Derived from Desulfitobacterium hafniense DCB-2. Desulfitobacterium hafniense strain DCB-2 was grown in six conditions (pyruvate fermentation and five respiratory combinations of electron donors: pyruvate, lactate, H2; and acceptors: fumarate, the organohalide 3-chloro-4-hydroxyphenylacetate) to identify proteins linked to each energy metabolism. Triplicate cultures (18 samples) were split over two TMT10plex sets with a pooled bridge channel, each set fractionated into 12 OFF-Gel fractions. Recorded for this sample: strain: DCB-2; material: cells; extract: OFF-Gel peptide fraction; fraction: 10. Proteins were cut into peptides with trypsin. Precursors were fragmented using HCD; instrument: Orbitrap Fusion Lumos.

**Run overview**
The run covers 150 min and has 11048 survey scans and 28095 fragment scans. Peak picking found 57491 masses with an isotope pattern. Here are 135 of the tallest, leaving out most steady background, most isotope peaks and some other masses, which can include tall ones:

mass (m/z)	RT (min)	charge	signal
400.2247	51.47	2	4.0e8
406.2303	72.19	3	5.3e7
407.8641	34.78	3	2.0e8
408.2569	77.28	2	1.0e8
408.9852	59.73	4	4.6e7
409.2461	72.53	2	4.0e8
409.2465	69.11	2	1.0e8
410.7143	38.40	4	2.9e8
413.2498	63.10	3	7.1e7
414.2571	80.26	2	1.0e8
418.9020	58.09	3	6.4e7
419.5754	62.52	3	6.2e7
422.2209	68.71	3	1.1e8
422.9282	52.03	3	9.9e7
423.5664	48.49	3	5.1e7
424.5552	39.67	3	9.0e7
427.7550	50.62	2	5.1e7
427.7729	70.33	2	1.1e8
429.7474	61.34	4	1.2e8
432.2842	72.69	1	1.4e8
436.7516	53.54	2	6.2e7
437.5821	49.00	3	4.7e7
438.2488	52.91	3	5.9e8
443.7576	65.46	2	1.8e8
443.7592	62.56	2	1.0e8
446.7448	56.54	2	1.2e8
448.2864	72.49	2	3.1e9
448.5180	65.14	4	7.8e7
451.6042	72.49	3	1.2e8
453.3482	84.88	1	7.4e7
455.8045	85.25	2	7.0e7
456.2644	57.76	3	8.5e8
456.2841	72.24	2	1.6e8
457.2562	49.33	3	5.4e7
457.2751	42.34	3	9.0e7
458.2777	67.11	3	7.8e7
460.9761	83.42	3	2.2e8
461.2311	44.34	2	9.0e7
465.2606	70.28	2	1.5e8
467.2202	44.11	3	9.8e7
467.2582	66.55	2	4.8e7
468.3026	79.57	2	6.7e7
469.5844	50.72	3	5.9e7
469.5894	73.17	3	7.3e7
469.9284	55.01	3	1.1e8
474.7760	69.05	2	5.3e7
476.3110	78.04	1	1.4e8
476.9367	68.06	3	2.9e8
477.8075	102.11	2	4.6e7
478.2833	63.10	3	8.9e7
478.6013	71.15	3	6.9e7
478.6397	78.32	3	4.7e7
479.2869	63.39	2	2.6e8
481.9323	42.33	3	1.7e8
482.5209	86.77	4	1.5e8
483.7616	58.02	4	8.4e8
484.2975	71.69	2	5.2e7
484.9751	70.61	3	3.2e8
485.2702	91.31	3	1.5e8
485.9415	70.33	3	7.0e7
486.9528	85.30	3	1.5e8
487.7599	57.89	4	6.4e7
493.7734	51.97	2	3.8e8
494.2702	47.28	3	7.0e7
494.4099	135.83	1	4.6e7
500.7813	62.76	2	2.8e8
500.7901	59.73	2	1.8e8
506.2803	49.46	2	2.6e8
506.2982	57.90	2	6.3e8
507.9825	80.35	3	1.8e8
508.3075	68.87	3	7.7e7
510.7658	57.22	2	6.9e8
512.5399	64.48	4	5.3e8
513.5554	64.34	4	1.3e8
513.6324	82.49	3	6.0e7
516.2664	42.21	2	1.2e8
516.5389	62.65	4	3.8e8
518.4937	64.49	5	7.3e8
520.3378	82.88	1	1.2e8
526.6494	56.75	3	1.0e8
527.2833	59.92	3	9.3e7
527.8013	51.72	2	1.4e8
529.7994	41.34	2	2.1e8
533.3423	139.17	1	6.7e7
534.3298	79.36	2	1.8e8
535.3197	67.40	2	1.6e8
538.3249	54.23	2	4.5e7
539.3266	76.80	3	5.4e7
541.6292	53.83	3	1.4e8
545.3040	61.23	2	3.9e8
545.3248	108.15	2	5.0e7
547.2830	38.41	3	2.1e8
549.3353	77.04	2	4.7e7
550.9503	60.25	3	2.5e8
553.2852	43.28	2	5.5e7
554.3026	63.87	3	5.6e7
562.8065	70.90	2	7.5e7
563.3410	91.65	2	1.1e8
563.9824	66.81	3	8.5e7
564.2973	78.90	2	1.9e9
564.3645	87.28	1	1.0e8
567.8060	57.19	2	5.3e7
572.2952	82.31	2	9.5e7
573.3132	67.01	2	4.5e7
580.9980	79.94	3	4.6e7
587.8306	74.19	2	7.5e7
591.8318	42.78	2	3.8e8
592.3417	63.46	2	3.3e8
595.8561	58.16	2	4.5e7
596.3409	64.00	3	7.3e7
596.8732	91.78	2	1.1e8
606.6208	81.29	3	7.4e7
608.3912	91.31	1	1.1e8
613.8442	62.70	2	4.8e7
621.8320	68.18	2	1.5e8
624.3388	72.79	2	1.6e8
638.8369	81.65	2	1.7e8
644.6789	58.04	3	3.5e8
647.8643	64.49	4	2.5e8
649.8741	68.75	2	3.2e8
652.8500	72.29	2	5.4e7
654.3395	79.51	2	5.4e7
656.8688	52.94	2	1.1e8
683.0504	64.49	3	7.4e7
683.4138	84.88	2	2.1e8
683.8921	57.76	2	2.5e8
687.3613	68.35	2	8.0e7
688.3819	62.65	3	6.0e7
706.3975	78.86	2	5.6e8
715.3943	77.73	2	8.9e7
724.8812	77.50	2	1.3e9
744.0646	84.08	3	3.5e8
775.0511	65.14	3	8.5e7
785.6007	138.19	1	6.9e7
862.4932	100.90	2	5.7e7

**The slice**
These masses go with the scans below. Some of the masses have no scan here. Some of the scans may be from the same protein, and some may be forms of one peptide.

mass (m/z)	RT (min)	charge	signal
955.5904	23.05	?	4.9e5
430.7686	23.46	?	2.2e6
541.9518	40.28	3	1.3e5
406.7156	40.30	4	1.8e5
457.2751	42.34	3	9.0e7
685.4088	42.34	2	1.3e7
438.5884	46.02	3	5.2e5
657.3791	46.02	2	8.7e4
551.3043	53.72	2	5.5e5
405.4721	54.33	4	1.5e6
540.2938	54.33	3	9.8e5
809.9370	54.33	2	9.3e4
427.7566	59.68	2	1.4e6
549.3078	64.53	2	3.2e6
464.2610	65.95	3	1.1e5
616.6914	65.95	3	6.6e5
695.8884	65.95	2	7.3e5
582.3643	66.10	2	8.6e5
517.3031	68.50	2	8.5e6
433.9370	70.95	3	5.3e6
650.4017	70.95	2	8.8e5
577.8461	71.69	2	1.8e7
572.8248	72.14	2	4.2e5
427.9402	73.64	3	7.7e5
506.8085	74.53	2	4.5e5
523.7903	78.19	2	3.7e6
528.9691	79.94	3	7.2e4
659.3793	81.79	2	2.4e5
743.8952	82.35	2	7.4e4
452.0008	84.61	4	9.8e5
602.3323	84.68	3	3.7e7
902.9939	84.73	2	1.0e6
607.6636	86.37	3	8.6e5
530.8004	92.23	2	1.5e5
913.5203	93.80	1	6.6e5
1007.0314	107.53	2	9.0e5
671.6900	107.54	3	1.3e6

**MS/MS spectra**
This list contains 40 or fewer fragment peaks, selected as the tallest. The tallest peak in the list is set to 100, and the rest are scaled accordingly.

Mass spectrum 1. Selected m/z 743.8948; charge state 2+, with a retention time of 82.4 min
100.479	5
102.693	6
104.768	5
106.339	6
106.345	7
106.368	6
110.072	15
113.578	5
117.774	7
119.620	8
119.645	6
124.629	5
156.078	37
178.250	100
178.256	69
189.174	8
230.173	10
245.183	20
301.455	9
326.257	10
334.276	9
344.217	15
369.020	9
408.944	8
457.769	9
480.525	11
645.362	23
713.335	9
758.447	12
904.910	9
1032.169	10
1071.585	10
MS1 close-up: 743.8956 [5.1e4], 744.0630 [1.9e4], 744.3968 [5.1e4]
Potential peptides:
* (tmt)-NPFGLQGQM(ox)LH [99%]
Fragment matches: y1 at 156.078 | b4 at 645.362 | b1 at 344.217 | imm. H at 110.072 | b5 at 758.447 | b8 at 1071.585 | tag ion at 230.173

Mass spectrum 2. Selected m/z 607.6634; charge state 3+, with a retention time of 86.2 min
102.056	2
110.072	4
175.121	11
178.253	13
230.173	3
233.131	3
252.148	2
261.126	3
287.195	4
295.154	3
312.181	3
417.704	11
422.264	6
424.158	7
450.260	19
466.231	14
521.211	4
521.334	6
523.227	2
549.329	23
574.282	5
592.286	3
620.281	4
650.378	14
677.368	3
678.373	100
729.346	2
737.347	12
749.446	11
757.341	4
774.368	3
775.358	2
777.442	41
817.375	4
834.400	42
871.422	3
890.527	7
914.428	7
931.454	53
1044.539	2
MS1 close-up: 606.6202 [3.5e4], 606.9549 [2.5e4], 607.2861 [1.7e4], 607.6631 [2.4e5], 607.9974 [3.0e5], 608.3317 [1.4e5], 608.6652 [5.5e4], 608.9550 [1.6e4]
Potential peptides:
* (tmt)-GYVEVLPPYM(diox)VHR [85%]
Fragment matches: b4 at 678.373 | y7 at 931.454 | y6 at 834.400 | b5 at 777.442 | b3 at 549.329 | b2 at 450.260 | y7^2+ at 466.231 | a4 at 650.378 | y5 at 737.347 | y6^2+ at 417.704 | a5 at 749.446 | y1 at 175.121 | int. PYM(diox) at 424.158 | y7-17 at 914.428 | b6 at 890.527 | a2 at 422.264 | a3 at 521.334 | y4 at 574.282 | int. PPYM(diox) at 521.211 | b1 at 287.195 | imm. H at 110.072 | y6-17 at 817.375 | int. PPYM(diox)VH at 757.341 | int. PPYM(diox)V at 620.281 | tag ion at 230.173 | y2 at 312.181 | int. PY-28 at 233.131 | int. PY at 261.126 | y2-17 at 295.154 | imm. E at 102.056 | y8 at 1044.539 | int. PYM(diox)V at 523.227

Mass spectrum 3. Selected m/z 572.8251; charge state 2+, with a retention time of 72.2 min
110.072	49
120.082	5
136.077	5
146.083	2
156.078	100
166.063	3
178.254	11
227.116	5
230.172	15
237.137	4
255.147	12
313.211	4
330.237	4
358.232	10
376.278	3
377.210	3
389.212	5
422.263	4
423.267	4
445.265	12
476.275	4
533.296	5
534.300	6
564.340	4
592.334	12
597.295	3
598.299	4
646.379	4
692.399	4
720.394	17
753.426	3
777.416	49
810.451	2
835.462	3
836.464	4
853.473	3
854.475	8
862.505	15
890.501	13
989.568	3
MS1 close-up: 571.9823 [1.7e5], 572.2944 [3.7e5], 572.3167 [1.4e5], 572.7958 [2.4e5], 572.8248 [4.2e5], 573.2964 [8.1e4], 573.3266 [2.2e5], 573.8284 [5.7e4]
Potential peptides:
* (tmt)-QSFQGIVH [99%]
Fragment matches: y1 at 156.078 | b5 at 777.416 | imm. H at 110.072 | b4 at 720.394 | tag ion at 230.172 | a6 at 862.505 | b6 at 890.501 | b3 at 592.334 | b2 at 445.265 | y2 at 255.147 | b1 at 358.232 | imm. F at 120.082 | a4 at 692.399 | a1 at 330.237 | a3 at 564.340 | y2-18 at 237.137 | b7 at 989.568

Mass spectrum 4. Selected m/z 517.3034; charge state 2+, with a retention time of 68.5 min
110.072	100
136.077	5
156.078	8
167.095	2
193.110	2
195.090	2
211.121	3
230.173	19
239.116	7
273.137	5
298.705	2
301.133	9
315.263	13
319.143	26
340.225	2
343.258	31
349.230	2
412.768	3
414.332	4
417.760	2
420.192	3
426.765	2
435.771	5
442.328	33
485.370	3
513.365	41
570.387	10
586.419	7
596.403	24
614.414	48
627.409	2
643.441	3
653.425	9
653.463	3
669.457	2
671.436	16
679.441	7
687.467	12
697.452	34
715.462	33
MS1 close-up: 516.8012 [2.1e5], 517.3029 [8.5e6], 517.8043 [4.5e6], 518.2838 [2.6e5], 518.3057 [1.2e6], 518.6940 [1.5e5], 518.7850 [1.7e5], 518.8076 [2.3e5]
Potential peptides:
* (tmt)-IVATTHY [98%]
Fragment matches: imm. H at 110.072 | b4 at 614.414 | b3 at 513.365 | b5-18 at 697.452 | b2 at 442.328 | b5 at 715.462 | b1 at 343.258 | y2 at 319.143 | b4-18 at 596.403 | tag ion at 230.173 | a1 at 315.263 | a5 at 687.467 | y2-18 at 301.133 | a4 at 586.419 | int. TH at 239.116 | imm. Y at 136.077 | a2 at 414.332 | a3 at 485.370 | int. TH-28 at 211.121 | y3 at 420.192 | b6-18^2+ at 417.760 | b6^2+ at 426.765

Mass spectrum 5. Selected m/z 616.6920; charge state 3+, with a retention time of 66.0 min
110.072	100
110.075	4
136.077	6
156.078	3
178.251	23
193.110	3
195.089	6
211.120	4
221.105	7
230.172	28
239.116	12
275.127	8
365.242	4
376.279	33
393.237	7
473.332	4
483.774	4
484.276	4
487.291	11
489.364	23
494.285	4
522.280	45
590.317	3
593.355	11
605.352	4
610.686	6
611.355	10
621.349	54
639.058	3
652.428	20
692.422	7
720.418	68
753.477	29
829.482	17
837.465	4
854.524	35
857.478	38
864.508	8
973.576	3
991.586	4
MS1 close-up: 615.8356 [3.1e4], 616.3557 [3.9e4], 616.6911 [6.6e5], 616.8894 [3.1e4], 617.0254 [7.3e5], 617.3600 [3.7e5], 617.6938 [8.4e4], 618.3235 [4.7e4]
Potential peptides:
* (tmt)-YEVVHHTTYLK(tmt) [99%]
Fragment matches: imm. H at 110.072 | b4 at 720.418 | b3 at 621.349 | b2 at 522.280 | b5 at 857.478 | y5 at 854.524 | y1 at 376.279 | y4 at 753.477 | tag ion at 230.172 | y2 at 489.364 | y3 at 652.428 | a5 at 829.482 | int. HT at 239.116 | a3 at 593.355 | y6-18^2+ at 487.291 | int. HH at 275.127 | b1 at 393.237 | a4 at 692.422 | int. HT-18 at 221.105 | parent-18^3+ at 610.686 | imm. Y at 136.077 | y8-18^2+ at 605.352 | a2 at 494.285 | int. HT-28 at 211.120 | y6 at 991.586 | a1 at 365.242 | y6-18 at 973.576

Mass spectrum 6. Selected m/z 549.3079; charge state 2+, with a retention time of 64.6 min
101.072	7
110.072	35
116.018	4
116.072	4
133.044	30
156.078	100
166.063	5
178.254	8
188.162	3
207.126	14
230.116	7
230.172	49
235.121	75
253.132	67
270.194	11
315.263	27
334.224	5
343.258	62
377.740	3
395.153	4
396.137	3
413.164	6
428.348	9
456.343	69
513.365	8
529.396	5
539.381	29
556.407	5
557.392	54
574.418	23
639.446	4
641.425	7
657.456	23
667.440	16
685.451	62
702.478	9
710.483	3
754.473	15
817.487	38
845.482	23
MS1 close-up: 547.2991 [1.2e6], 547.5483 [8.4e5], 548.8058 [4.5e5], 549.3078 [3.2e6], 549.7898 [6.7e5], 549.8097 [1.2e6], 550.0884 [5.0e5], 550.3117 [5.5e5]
Potential peptides:
* (tmt)-IITQC(cam)PH [60%]
* (tmt)-ILTQC(cam)PH [35%]
Fragment matches, taking the likeliest candidate: y1 at 156.078 | y2-18 at 235.121 | b2 at 456.343 | y2 at 253.132 | b1 at 343.258 | b4 at 685.451 | b3 at 557.392 | tag ion at 230.172 | a5 at 817.487 | imm. H at 110.072 | imm. C(cam) at 133.044 | b3-18 at 539.381 | a1 at 315.263 | b5 at 845.482 | a4 at 657.456 | b4-18 at 667.440 | a2 at 428.348 | imm. Q at 101.072 | int. TQ at 230.116 | y3 at 413.164 | a3 at 529.396 | y3-18 at 395.153

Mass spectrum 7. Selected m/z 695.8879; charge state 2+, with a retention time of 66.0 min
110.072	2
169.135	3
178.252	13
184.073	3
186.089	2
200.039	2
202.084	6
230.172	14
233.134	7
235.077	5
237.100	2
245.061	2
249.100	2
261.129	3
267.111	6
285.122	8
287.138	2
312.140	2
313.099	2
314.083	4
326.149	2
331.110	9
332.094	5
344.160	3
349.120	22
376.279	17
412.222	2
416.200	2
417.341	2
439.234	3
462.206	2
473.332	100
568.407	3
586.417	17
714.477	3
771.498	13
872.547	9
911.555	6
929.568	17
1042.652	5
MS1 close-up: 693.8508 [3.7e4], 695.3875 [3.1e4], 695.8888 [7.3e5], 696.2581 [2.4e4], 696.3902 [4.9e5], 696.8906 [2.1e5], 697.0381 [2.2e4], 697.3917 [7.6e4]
Potential peptides:
* NSM(ox)IGTGQLPK(tmt) [99%]
Fragment matches: y2 at 473.332 | b3 at 349.120 | y1 at 376.279 | y7 at 929.568 | y3 at 586.417 | tag ion at 230.172 | y5 at 771.498 | b3-18 at 331.110 | y6 at 872.547 | b3-64 at 285.122 | int. M(ox)I-28 at 233.134 | b2 at 202.084 | y7-18 at 911.555 | y8 at 1042.652 | b3-17 at 332.094 | int. SM(ox) at 235.077 | y4 at 714.477 | b2-18 at 184.073 | int. M(ox)I at 261.129 | y3-18 at 568.407 | int. GTGQ at 344.160 | int. GQ at 186.089 | int. TGQ at 287.138 | b4 at 462.206

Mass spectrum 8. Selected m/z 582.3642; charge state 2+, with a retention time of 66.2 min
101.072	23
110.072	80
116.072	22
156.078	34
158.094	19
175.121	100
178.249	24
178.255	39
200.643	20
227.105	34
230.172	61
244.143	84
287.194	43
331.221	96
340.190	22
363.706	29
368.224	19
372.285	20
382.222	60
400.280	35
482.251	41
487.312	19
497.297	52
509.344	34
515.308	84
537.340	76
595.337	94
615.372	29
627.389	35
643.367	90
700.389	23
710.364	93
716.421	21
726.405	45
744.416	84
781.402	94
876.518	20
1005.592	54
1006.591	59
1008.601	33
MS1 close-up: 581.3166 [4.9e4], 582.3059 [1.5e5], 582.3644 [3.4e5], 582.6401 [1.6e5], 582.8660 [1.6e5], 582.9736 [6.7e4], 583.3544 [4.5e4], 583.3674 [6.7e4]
Potential peptides:
* (tmt)-GLHPEIIR [99%]
Fragment matches: y1 at 175.121 | imm. H at 110.072 | b3 at 537.340 | tag ion at 230.172 | b5^2+ at 382.222 | b1 at 287.194 | y5 at 627.389 | b2 at 400.280 | a3 at 509.344 | int. PEI at 340.190 | a2 at 372.285 | b6 at 876.518 | y1-17 at 158.094

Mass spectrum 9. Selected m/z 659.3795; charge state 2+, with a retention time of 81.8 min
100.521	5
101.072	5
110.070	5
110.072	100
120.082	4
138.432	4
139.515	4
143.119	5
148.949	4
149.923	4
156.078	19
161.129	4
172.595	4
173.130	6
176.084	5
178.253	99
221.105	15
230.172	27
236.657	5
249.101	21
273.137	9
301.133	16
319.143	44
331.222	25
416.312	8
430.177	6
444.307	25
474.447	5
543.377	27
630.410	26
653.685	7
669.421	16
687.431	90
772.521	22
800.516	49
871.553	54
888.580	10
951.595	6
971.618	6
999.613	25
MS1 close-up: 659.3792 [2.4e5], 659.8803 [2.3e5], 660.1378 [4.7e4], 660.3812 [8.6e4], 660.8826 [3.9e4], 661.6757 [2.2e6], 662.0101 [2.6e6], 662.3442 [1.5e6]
Potential peptides:
* (tmt)-TIVSGIAQHY [99%]
Fragment matches: imm. H at 110.072 | b5 at 687.431 | b7 at 871.553 | b6 at 800.516 | y2 at 319.143 | tag ion at 230.172 | b3 at 543.377 | b4 at 630.410 | b2 at 444.307 | b1 at 331.222 | b8 at 999.613 | a6 at 772.521 | b5-18 at 669.421 | y2-18 at 301.133 | a2 at 416.312 | a8 at 971.618 | y3-17 at 430.177 | imm. Q at 101.072

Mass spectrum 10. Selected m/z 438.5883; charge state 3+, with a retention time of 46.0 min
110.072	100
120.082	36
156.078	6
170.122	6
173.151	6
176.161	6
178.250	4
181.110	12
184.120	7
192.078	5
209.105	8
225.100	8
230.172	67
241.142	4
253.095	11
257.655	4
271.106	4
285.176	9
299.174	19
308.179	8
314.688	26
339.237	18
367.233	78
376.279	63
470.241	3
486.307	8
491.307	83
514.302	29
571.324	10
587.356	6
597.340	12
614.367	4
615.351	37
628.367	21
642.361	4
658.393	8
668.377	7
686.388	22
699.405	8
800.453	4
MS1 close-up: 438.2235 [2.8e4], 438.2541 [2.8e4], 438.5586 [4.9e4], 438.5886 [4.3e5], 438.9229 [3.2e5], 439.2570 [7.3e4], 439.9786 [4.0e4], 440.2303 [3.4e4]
Potential peptides:
* (tmt)-HFTAHDK(tmt) [99%]
Fragment matches: imm. H at 110.072 | y2 at 491.307 | b1 at 367.233 | tag ion at 230.172 | y1 at 376.279 | b3 at 615.351 | imm. F at 120.082 | b2 at 514.302 | y3^2+ at 314.688 | b4 at 686.388 | y3 at 628.367 | b3-18^2+ at 299.174 | a1 at 339.237 | int. AH-28 at 181.110 | b3-18 at 597.340 | int. HD at 253.095 | a4 at 658.393 | a2 at 486.307 | y4 at 699.405 | b3^2+ at 308.179 | int. HD-28 at 225.100 | int. AH at 209.105 | b1^2+ at 184.120 | b4-18 at 668.377 | a3 at 587.356 | y5 at 800.453 | b2^2+ at 257.655

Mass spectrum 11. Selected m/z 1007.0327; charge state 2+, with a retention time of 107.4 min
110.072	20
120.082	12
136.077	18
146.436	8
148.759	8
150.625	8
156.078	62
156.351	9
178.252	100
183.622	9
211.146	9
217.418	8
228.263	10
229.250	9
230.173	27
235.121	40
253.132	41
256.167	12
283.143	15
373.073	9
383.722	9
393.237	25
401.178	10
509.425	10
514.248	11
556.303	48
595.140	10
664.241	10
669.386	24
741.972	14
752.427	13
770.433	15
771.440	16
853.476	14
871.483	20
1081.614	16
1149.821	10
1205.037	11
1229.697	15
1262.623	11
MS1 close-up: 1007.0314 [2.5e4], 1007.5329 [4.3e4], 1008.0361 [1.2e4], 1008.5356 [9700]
Potential peptides:
* (tmt)-YYITTPIFYPNASPH [99%]
Fragment matches: y1 at 156.078 | b2 at 556.303 | y2 at 253.132 | y2-18 at 235.121 | tag ion at 230.173 | b1 at 393.237 | b3 at 669.386 | imm. H at 110.072 | b5 at 871.483 | imm. Y at 136.077 | b7 at 1081.614 | int. PNA at 283.143 | b4 at 770.433 | b5-18 at 853.476 | b4-18 at 752.427 | imm. F at 120.082 | int. PI at 211.146

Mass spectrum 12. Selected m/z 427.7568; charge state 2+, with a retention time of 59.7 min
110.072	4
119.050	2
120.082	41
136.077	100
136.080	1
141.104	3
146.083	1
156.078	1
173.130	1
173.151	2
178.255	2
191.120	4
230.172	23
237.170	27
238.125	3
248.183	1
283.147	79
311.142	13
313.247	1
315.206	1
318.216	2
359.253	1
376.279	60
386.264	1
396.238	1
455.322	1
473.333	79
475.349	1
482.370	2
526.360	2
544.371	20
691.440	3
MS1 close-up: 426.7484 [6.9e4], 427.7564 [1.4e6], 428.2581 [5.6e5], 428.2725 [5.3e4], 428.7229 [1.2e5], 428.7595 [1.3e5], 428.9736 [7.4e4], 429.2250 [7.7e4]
Potential peptides: no reliable match

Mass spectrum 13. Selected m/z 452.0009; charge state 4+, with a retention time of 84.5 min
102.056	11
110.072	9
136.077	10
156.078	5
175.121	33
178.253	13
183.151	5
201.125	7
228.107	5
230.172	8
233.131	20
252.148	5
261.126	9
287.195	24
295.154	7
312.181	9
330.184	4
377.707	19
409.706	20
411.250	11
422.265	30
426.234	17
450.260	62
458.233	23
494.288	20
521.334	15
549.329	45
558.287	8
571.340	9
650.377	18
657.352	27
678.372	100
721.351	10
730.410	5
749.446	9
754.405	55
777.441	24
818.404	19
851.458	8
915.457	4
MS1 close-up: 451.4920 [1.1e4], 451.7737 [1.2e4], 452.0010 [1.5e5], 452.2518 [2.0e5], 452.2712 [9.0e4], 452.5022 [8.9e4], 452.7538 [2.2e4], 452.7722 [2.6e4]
Compared with scan 2, this peptide measures about 15.99 Da lighter. Shared peaks include scan 2's b1, b2, b3, b4, b5, y1 and y2. Moved by the same mass, divided by the ion's charge: that scan's y4 to 558.287, y5 to 721.351, y6 to 818.404, y6^2+ to 409.706, y7 to 915.457.
Potential peptides:
* (tmt)-GYVEVLPPYM(ox)VHR [99%]
Fragment matches: b4 at 678.372 | b2 at 450.260 | y6-64 at 754.405 | b3 at 549.329 | y1 at 175.121 | a2 at 422.265 | y5-64 at 657.352 | b1 at 287.195 | b5 at 777.441 | y7^2+ at 458.233 | y6^2+ at 409.706 | int. PY-28 at 233.131 | y4-64 at 494.288 | y6 at 818.404 | y6-64^2+ at 377.707 | a4 at 650.377 | y7-64^2+ at 426.234 | a3 at 521.334 | imm. E at 102.056 | y3 at 411.250 | imm. Y at 136.077 | y5 at 721.351 | y2 at 312.181 | a5 at 749.446 | int. PY at 261.126 | imm. H at 110.072 | tag ion at 230.172 | y4 at 558.287 | y7-64 at 851.458 | y2-17 at 295.154 | y7 at 915.457

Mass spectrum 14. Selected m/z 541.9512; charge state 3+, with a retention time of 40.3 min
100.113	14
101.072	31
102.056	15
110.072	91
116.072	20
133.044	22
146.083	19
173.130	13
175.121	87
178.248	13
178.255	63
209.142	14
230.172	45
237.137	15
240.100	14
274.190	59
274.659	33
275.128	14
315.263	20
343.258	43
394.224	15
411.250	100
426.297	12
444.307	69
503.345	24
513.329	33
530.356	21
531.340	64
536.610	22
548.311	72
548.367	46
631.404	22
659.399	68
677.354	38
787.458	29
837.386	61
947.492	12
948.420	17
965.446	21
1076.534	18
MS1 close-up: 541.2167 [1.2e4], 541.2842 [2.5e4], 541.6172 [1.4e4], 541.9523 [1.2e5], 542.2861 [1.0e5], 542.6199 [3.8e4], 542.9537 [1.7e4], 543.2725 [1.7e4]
Potential peptides:
* (tmt)-ITSQQC(cam)EHHVR [99%]
Fragment matches: y3 at 411.250 | imm. H at 110.072 | y1 at 175.121 | y4 at 548.311 | b2 at 444.307 | b4 at 659.399 | b3 at 531.340 | y6 at 837.386 | y2 at 274.190 | tag ion at 230.172 | b1 at 343.258 | y5 at 677.354 | y4^2+ at 274.659 | b3-18 at 513.329 | imm. Q at 101.072 | b5 at 787.458 | a3 at 503.345 | imm. C(cam) at 133.044 | a4 at 631.404 | y7 at 965.446 | a1 at 315.263 | b7 at 1076.534 | y7-17 at 948.420 | int. HV at 237.137 | imm. E at 102.056 | y3-17 at 394.224 | int. HV-28 at 209.142 | int. HH at 275.128 | b6 at 947.492 | b2-18 at 426.297

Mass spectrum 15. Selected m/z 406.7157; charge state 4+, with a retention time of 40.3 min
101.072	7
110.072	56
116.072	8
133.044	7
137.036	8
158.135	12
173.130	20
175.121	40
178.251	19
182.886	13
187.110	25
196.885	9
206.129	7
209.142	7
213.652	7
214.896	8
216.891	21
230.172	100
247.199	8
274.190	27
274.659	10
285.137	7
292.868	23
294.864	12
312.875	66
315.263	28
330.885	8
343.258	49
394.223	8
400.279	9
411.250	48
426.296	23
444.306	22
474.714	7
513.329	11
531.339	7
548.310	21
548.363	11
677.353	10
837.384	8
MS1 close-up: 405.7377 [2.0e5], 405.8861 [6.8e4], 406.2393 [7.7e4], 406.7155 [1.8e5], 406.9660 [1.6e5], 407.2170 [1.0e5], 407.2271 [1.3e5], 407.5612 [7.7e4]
Same neutral mass as scan 14, at another charge and at about the same time. Shared peaks include that scan's b3, y1, y2, y3, y4, y4^2+, y5 and y6.
Potential peptides:
* (tmt)-ITSQQC(cam)EHHVR [99%]
Fragment matches: tag ion at 230.172 | imm. H at 110.072 | b1 at 343.258 | y3 at 411.250 | y1 at 175.121 | a1 at 315.263 | y2 at 274.190 | b2-18 at 426.296 | b2 at 444.306 | y4 at 548.310 | b3-18 at 513.329 | y4^2+ at 274.659 | y5 at 677.353 | y6 at 837.384 | y3-17 at 394.223 | y3^2+ at 206.129 | imm. Q at 101.072 | imm. C(cam) at 133.044 | b3 at 531.339 | y7-17^2+ at 474.714

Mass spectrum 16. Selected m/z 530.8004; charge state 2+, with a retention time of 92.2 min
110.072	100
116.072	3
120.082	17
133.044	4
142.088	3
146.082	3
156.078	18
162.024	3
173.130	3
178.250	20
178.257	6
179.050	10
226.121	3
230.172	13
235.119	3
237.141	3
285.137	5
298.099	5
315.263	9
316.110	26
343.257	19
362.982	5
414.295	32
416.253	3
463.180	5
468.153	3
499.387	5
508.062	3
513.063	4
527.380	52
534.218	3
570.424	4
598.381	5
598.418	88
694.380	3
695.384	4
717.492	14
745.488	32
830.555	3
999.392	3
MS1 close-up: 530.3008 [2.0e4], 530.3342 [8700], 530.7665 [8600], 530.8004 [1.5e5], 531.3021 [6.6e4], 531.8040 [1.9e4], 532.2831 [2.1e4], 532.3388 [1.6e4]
Potential peptides:
* (tmt)-IALAFHC(cam) [99%]
Fragment matches: imm. H at 110.072 | b4 at 598.418 | b3 at 527.380 | b2 at 414.295 | b5 at 745.488 | y2 at 316.110 | b1 at 343.257 | imm. F at 120.082 | a5 at 717.492 | tag ion at 230.172 | y1 at 179.050 | a1 at 315.263 | y2-18 at 298.099 | y3 at 463.180 | a3 at 499.387 | int. FH at 285.137 | a4 at 570.424 | imm. C(cam) at 133.044 | y4 at 534.218

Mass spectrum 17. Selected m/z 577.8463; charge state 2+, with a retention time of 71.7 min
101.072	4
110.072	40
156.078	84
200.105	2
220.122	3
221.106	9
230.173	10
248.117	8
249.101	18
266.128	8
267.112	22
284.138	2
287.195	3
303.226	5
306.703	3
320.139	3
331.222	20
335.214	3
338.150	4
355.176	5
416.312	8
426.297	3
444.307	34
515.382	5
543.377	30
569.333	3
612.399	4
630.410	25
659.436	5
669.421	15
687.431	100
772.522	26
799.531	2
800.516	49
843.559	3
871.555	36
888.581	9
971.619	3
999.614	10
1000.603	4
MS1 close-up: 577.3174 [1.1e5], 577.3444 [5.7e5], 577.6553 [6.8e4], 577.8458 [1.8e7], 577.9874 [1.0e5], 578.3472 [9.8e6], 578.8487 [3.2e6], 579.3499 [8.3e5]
Compared with scan 9, this peptide measures about 163.07 Da lighter. Recurring here: that scan's b1, b2, b3, b4, b5, b6, b7 and b8. Shifted by that mass: that scan's y2 to 156.078 (y1 here).
Potential peptides:
* (tmt)-TIVSGIAQH [99%]
Fragment matches: b5 at 687.431 | y1 at 156.078 | b6 at 800.516 | imm. H at 110.072 | b7 at 871.555 | b2 at 444.307 | b3 at 543.377 | a6 at 772.522 | b4 at 630.410 | y2-17 at 267.112 | b1 at 331.222 | b5-18 at 669.421 | tag ion at 230.173 | b8 at 999.614 | y2-18 at 266.128 | a2 at 416.312 | y3 at 355.176 | a5 at 659.436 | a3 at 515.382 | a1 at 303.226 | b4-18 at 612.399 | imm. Q at 101.072 | y3-17 at 338.150 | a8 at 971.619 | b2-18 at 426.297 | a7 at 843.559 | parent-17^2+ at 569.333 | y2 at 284.138 | int. AQ at 200.105

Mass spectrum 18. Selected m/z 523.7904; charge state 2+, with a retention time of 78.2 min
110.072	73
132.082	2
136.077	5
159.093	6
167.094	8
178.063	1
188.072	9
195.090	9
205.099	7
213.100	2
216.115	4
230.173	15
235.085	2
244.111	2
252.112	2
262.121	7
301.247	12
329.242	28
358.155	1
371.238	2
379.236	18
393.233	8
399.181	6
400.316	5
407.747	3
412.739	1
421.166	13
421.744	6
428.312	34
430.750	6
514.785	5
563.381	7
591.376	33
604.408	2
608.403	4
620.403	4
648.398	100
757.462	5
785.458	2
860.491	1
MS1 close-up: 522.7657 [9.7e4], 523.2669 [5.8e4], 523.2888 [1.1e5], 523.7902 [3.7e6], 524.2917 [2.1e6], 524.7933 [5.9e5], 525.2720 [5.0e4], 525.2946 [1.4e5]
Potential peptides:
* (tmt)-VVYGHGW [98%]
Fragment matches: b4 at 648.398 | imm. H at 110.072 | b2 at 428.312 | b3 at 591.376 | b1 at 329.242 | tag ion at 230.173 | a1 at 301.247 | int. GH at 195.090 | b5^2+ at 393.233 | int. GH-28 at 167.094 | y2 at 262.121 | a3 at 563.381 | y1 at 205.099 | imm. W at 159.093 | b6^2+ at 421.744 | y3 at 399.181 | a2 at 400.316 | a5 at 757.462 | parent-18^2+ at 514.785 | imm. Y at 136.077 | a4 at 620.403 | b5 at 785.458 | y2-18 at 244.111 | int. GHG at 252.112 | b6-18^2+ at 412.739 | int. YGH at 358.155

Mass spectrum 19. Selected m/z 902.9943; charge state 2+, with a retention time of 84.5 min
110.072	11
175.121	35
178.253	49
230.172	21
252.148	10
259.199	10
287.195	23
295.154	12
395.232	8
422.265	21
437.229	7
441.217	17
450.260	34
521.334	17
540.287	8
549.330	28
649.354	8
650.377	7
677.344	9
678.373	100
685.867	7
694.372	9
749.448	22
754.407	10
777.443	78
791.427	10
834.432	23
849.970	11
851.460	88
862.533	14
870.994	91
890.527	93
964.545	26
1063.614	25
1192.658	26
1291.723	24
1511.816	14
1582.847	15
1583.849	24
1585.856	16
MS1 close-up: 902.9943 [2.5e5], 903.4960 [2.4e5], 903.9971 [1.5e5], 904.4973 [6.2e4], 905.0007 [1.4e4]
The same neutral mass as scan 13, in a different charge state and at about the same time. Shared peaks include scan 13's b1, b2, b3, b4, b5 and y1.
Potential peptides:
* (tmt)-GYVEVLPPYM(ox)VHR [99%]
Fragment matches: b4 at 678.373 | b6 at 890.527 | parent-64^2+ at 870.994 | y7-64 at 851.460 | b5 at 777.443 | y1 at 175.121 | b2 at 450.260 | b3 at 549.330 | y10-64 at 1192.658 | y8-64 at 964.545 | y9-64 at 1063.614 | y11-64 at 1291.723 | b1 at 287.195 | a5 at 749.448 | tag ion at 230.172 | a2 at 422.265 | a3 at 521.334 | a6 at 862.533 | y2-17 at 295.154 | imm. H at 110.072 | a1 at 259.199 | y6-64 at 754.407 | a4 at 650.377

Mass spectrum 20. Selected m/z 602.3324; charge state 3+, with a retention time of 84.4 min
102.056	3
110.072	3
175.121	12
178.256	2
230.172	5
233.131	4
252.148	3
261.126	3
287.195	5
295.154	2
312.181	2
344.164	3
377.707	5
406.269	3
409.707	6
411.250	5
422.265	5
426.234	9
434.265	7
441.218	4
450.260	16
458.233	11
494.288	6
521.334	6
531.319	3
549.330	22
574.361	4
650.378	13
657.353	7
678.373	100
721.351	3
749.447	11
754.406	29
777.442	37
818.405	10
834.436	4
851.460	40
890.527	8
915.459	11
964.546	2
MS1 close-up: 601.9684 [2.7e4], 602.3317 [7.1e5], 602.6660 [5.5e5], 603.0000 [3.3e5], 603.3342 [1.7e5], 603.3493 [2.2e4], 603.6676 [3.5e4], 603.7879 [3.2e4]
The same neutral mass as scan 13, in a different charge state and at about the same time. Recurring here: scan 13's y1, y2, y3, y5, y6, y6^2+, y7 and y7^2+.
Potential peptides:
* (tmt)-GYVEVLPPYM(ox)VHR [99%]
Fragment matches: b4 at 678.373 | y7-64 at 851.460 | b5 at 777.442 | y6-64 at 754.406 | b3 at 549.330 | b2 at 450.260 | a4 at 650.378 | y1 at 175.121 | y7 at 915.459 | a5 at 749.447 | y7^2+ at 458.233 | y6 at 818.405 | y7-64^2+ at 426.234 | b6 at 890.527 | y5-64 at 657.353 | a3 at 521.334 | y6^2+ at 409.707 | y4-64 at 494.288 | a2 at 422.265 | b1 at 287.195 | y6-64^2+ at 377.707 | tag ion at 230.172 | y3 at 411.250 | int. PY-28 at 233.131 | imm. H at 110.072 | y5 at 721.351 | imm. E at 102.056 | b3-18 at 531.319 | int. PY at 261.126 | y2-17 at 295.154 | y2 at 312.181 | y8-64 at 964.546

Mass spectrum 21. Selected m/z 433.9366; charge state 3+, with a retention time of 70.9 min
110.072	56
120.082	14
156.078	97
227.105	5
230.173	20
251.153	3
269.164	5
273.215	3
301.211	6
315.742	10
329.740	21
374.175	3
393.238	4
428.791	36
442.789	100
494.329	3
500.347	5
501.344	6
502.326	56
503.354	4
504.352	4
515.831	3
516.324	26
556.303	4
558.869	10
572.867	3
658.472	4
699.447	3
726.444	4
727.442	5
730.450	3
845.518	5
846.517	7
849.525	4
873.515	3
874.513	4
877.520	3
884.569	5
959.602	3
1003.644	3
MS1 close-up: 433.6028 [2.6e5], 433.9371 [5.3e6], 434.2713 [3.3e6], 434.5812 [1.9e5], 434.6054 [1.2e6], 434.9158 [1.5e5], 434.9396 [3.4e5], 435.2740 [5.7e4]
Potential peptides:
* (tmt)-AK(tmt)PEFLH [95%]
Fragment matches: b4^2+ at 442.789 | y1 at 156.078 | imm. H at 110.072 | b5^2+ at 516.324 | b2^2+ at 329.740 | tag ion at 230.173 | imm. F at 120.082 | b1 at 301.211 | int. PE at 227.105 | y2 at 269.164 | b4 at 884.569 | b2 at 658.472 | int. PEF at 374.175 | a1 at 273.215 | y2-18 at 251.153 | b6^2+ at 572.867

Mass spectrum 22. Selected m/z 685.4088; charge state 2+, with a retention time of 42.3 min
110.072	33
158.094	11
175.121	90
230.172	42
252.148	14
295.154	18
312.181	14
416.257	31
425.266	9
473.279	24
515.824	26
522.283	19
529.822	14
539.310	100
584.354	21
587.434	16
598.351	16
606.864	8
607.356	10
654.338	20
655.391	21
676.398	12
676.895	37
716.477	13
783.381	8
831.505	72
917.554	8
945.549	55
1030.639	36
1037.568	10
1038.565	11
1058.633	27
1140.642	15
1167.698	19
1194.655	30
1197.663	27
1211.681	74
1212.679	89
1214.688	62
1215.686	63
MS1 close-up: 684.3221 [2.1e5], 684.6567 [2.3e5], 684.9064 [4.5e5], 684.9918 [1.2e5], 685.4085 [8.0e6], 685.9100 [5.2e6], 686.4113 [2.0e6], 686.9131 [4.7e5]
Potential peptides:
* (tmt)-K(tmt)EDNLHR [99%]
Fragment matches: y4 at 539.310 | y1 at 175.121 | b3 at 831.505 | b4 at 945.549 | tag ion at 230.172 | parent-17^2+ at 676.895 | a5 at 1030.639 | imm. H at 110.072 | b5 at 1058.633 | b4^2+ at 473.279 | y5 at 654.338 | y4-17 at 522.283 | y2-17 at 295.154 | b1 at 587.434 | b6^2+ at 598.351 | y2 at 312.181 | b5^2+ at 529.822 | b2 at 716.477 | parent-18^2+ at 676.398 | y1-17 at 158.094 | y3 at 425.266 | a4 at 917.554 | y6 at 783.381

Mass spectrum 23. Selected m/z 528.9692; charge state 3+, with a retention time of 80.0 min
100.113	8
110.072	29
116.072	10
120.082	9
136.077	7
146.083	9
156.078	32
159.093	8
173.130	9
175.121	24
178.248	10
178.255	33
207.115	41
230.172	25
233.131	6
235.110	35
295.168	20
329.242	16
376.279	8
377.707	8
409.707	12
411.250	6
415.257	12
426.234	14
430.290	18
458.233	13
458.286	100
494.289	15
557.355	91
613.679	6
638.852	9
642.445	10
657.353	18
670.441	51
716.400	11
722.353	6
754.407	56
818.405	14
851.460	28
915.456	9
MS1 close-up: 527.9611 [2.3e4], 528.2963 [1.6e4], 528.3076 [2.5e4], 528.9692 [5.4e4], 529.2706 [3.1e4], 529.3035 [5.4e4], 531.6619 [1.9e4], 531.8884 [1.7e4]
Compared with scan 19, this peptide measures about 220.09 Da lighter. The peaks in common include scan 19's y1. Moved by the same mass: scan 19's b3 to 329.242 (b1 here), b4 to 458.286 (b2 here), b5 to 557.355 (b3 here), b6 to 670.441 (b4 here).
Potential peptides:
* (tmt)-VEVLPPYM(ox)VHR [90%]
* (tmt)-VEVLPP(ox)YMVHR [10%]
Fragment matches, taking the likeliest candidate: b2 at 458.286 | b3 at 557.355 | y6-64 at 754.407 | b4 at 670.441 | imm. H at 110.072 | y7-64 at 851.460 | tag ion at 230.172 | y1 at 175.121 | y5-64 at 657.353 | a2 at 430.290 | b1 at 329.242 | y4-64 at 494.289 | y6 at 818.405 | y7-64^2+ at 426.234 | y7^2+ at 458.233 | y6^2+ at 409.707 | a4 at 642.445 | y7 at 915.456 | y6-64^2+ at 377.707 | imm. Y at 136.077 | y3 at 411.250

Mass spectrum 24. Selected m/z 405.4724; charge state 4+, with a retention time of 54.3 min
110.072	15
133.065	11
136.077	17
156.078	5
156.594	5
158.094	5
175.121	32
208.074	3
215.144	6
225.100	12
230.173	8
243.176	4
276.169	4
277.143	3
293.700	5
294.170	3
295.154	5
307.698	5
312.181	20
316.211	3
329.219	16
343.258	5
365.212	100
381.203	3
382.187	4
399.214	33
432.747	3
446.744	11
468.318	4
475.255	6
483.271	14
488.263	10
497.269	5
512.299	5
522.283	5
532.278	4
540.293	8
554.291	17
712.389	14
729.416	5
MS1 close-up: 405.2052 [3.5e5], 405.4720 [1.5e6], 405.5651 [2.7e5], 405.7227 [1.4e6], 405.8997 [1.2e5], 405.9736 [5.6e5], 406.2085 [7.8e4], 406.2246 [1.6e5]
Potential peptides:
* (tmt)-VREDYTNLSHR [99%]
Fragment matches: b4^2+ at 365.212 | y3 at 399.214 | y1 at 175.121 | y2 at 312.181 | imm. Y at 136.077 | b7^2+ at 554.291 | imm. H at 110.072 | b4-17 at 712.389 | int. SH at 225.100 | b5^2+ at 446.744 | b6-18^2+ at 488.263 | parent^3+ at 540.293 | tag ion at 230.173 | b6^2+ at 497.269 | y2^2+ at 156.594 | y1-17 at 158.094 | y4 at 512.299 | b4 at 729.416 | b3^2+ at 307.698 | y2-17 at 295.154 | y3-17 at 382.187 | b2-17 at 468.318 | b2^2+ at 243.176 | y2-18 at 294.170 | y3-18 at 381.203

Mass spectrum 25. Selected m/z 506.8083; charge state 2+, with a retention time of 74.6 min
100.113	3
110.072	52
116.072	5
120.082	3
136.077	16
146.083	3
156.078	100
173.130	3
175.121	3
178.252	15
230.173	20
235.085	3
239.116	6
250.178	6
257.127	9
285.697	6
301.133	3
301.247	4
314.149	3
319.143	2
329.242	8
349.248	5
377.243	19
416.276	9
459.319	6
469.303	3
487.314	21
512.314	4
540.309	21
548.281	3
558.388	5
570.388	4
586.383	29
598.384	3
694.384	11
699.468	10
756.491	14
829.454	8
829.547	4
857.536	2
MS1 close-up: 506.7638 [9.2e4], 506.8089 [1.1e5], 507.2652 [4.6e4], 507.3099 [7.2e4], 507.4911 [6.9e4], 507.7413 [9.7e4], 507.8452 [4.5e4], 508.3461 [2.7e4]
Potential peptides:
* (tmt)-VSAVLGTH [99%]
Fragment matches: y1 at 156.078 | imm. H at 110.072 | b4 at 586.383 | b3 at 487.314 | tag ion at 230.173 | b6 at 756.491 | b5 at 699.468 | b2 at 416.276 | y2 at 257.127 | b1 at 329.242 | a3 at 459.319 | y2-18 at 239.116 | a4 at 558.388 | a1 at 301.247 | a7 at 829.547 | y3 at 314.149 | b3-18 at 469.303 | b7 at 857.536

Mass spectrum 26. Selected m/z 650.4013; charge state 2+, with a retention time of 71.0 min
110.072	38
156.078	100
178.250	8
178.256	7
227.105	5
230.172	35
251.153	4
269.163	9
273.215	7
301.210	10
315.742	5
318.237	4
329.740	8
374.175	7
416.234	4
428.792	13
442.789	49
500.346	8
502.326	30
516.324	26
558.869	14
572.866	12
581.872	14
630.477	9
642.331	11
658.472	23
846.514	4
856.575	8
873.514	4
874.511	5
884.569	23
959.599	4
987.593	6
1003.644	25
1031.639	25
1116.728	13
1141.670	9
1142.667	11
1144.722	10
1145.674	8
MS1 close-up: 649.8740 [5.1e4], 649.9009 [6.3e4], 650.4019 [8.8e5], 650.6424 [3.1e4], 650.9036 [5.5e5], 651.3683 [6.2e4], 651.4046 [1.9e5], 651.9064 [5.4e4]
The same neutral mass as scan 21, at another charge and at about the same time. Recurring here: that scan's b1, b2, b4, b4^2+, b5^2+, b6^2+, y1 and y2.
Potential peptides:
* (tmt)-AK(tmt)PEFLH [95%]
Fragment matches: y1 at 156.078 | b4^2+ at 442.789 | imm. H at 110.072 | tag ion at 230.172 | b5^2+ at 516.324 | a5 at 1003.644 | b5 at 1031.639 | b2 at 658.472 | b4 at 884.569 | a6 at 1116.728 | b6^2+ at 572.866 | y5 at 642.331 | b6 at 1144.722 | b1 at 301.210 | a2 at 630.477 | y2 at 269.163 | a4 at 856.575 | int. PEF at 374.175 | a1 at 273.215 | int. PE at 227.105 | y2-18 at 251.153 | y3 at 416.234

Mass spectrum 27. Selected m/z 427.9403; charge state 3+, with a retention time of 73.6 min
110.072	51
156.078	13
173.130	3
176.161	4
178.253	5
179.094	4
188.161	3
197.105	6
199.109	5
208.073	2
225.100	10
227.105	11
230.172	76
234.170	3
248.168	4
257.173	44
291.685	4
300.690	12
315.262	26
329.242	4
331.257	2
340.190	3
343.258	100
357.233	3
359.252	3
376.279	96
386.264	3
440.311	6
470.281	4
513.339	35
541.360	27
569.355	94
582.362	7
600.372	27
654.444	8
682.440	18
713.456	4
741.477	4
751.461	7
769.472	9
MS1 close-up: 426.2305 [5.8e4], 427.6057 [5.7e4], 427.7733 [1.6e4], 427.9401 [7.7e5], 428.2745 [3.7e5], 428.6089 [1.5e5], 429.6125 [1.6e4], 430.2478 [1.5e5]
Potential peptides:
* (tmt)-LPELSHK(tmt) [99%]
Fragment matches: b1 at 343.258 | y1 at 376.279 | b3 at 569.355 | tag ion at 230.172 | imm. H at 110.072 | y2^2+ at 257.173 | y2 at 513.339 | y3 at 600.372 | a3 at 541.360 | a1 at 315.262 | b4 at 682.440 | y3^2+ at 300.690 | int. PE at 227.105 | int. SH at 225.100 | b5 at 769.472 | a4 at 654.444 | y3-18 at 582.362 | b5-18 at 751.461 | b2 at 440.311 | int. SH-28 at 197.105 | int. PE-28 at 199.109 | a5 at 741.477 | y3-18^2+ at 291.685 | y6^2+ at 470.281 | y4 at 713.456 | int. PEL at 340.190 | y1-17 at 359.252 | y4^2+ at 357.233

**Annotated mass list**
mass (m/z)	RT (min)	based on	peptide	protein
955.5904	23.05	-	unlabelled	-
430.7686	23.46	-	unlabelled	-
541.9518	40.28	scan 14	(tmt)-ITSQQC(cam)EHHVR	Serine protease (B8G2H5)
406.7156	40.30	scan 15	(tmt)-ITSQQC(cam)EHHVR	Serine protease (B8G2H5)
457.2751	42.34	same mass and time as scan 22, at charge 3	(tmt)-K(tmt)EDNLHR	rny
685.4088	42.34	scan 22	(tmt)-K(tmt)EDNLHR	rny
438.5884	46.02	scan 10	(tmt)-HFTAHDK(tmt)	Serine protease (B8G2H5)
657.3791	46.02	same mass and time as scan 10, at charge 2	(tmt)-HFTAHDK(tmt)	Serine protease (B8G2H5)
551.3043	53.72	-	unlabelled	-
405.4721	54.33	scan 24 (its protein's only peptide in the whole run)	(tmt)-VREDYTNLSHR	Uncharacterized protein (B8G157) (rests on one peptide)
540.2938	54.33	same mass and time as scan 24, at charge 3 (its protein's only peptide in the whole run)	(tmt)-VREDYTNLSHR	Uncharacterized protein (B8G157) (rests on one peptide)
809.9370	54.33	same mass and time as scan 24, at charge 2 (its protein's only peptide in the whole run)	(tmt)-VREDYTNLSHR	Uncharacterized protein (B8G157) (rests on one peptide)
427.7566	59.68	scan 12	unlabelled	-
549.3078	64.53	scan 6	(tmt)-IITQC(cam)PH (I or L uncertain)	4Fe-4S ferredoxin-type domain-containing protein (B8FWN1)
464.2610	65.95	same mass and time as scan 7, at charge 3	NSM(ox)IGTGQLPK(tmt)	serS
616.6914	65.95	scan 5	(tmt)-YEVVHHTTYLK(tmt)	4Fe-4S ferredoxin-type domain-containing protein (B8FWN1)
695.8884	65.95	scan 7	NSM(ox)IGTGQLPK(tmt)	serS
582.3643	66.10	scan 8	(tmt)-GLHPEIIR	rny
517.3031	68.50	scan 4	(tmt)-IVATTHY	mutS2
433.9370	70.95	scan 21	(tmt)-AK(tmt)PEFLH	serS
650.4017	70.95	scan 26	(tmt)-AK(tmt)PEFLH	serS
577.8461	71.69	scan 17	(tmt)-TIVSGIAQH	metG
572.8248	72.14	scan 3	(tmt)-QSFQGIVH	mutS2
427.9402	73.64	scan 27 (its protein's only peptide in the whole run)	(tmt)-LPELSHK(tmt)	ABC transporter related (B8FXZ1) (rests on one peptide)
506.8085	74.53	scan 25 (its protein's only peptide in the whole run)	(tmt)-VSAVLGTH	Metallophosphoesterase (B8G064) (rests on one peptide)
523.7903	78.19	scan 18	(tmt)-VVYGHGW	metG
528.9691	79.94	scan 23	(tmt)-VEVLPPYM(ox)VHR (site uncertain)	serS
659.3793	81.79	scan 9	(tmt)-TIVSGIAQHY	metG
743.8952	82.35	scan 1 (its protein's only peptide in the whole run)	(tmt)-NPFGLQGQM(ox)LH	Pseudouridine synthase (B8FT16) (rests on one peptide)
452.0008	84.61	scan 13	(tmt)-GYVEVLPPYM(ox)VHR	serS
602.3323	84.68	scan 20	(tmt)-GYVEVLPPYM(ox)VHR	serS
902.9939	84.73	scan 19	(tmt)-GYVEVLPPYM(ox)VHR	serS
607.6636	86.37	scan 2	(tmt)-GYVEVLPPYM(diox)VHR	serS
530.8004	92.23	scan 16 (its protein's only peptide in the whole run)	(tmt)-IALAFHC(cam)	5-formyltetrahydrofolate cyclo-ligase (B8G2D3) (rests on one peptide)
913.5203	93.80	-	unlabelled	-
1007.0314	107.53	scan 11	(tmt)-YYITTPIFYPNASPH	metG
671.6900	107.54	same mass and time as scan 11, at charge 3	(tmt)-YYITTPIFYPNASPH	metG

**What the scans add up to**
- Scans 2, 7, 13, 19, 20, 21, 23 and 26: 4 peptides of Serine--tRNA ligase (serS, B8FXX3). These scans cover residues 188-211 and 372-378 of its 421 residues.
- Scans 3 and 4: 2 peptides of Endonuclease MutS2 (mutS2, B8G0M9). These scans cover residues 206-213 and 442-448 of its 789 residues.
- Scans 5 and 6: 2 peptides of 4Fe-4S ferredoxin-type domain-containing protein (Dhaf_4528, B8FWN1). These scans cover residues 527-533 and 549-559 of its 694 residues.
- Scans 8 and 22: 2 peptides of Ribonuclease Y (rny, Q24W62). These scans cover residues 119-125 and 318-325 of its 524 residues.
- Scans 9, 11, 17 and 18: 4 peptides of Methionine--tRNA ligase (metG, B8FY31). These scans cover residues 3-17, 281-287 and 583-592 of its 647 residues.
- Scans 10, 14 and 15: 2 peptides of Serine protease (Dhaf_3307, B8G2H5). These scans cover residues 98-108 and 724-730 of its 929 residues.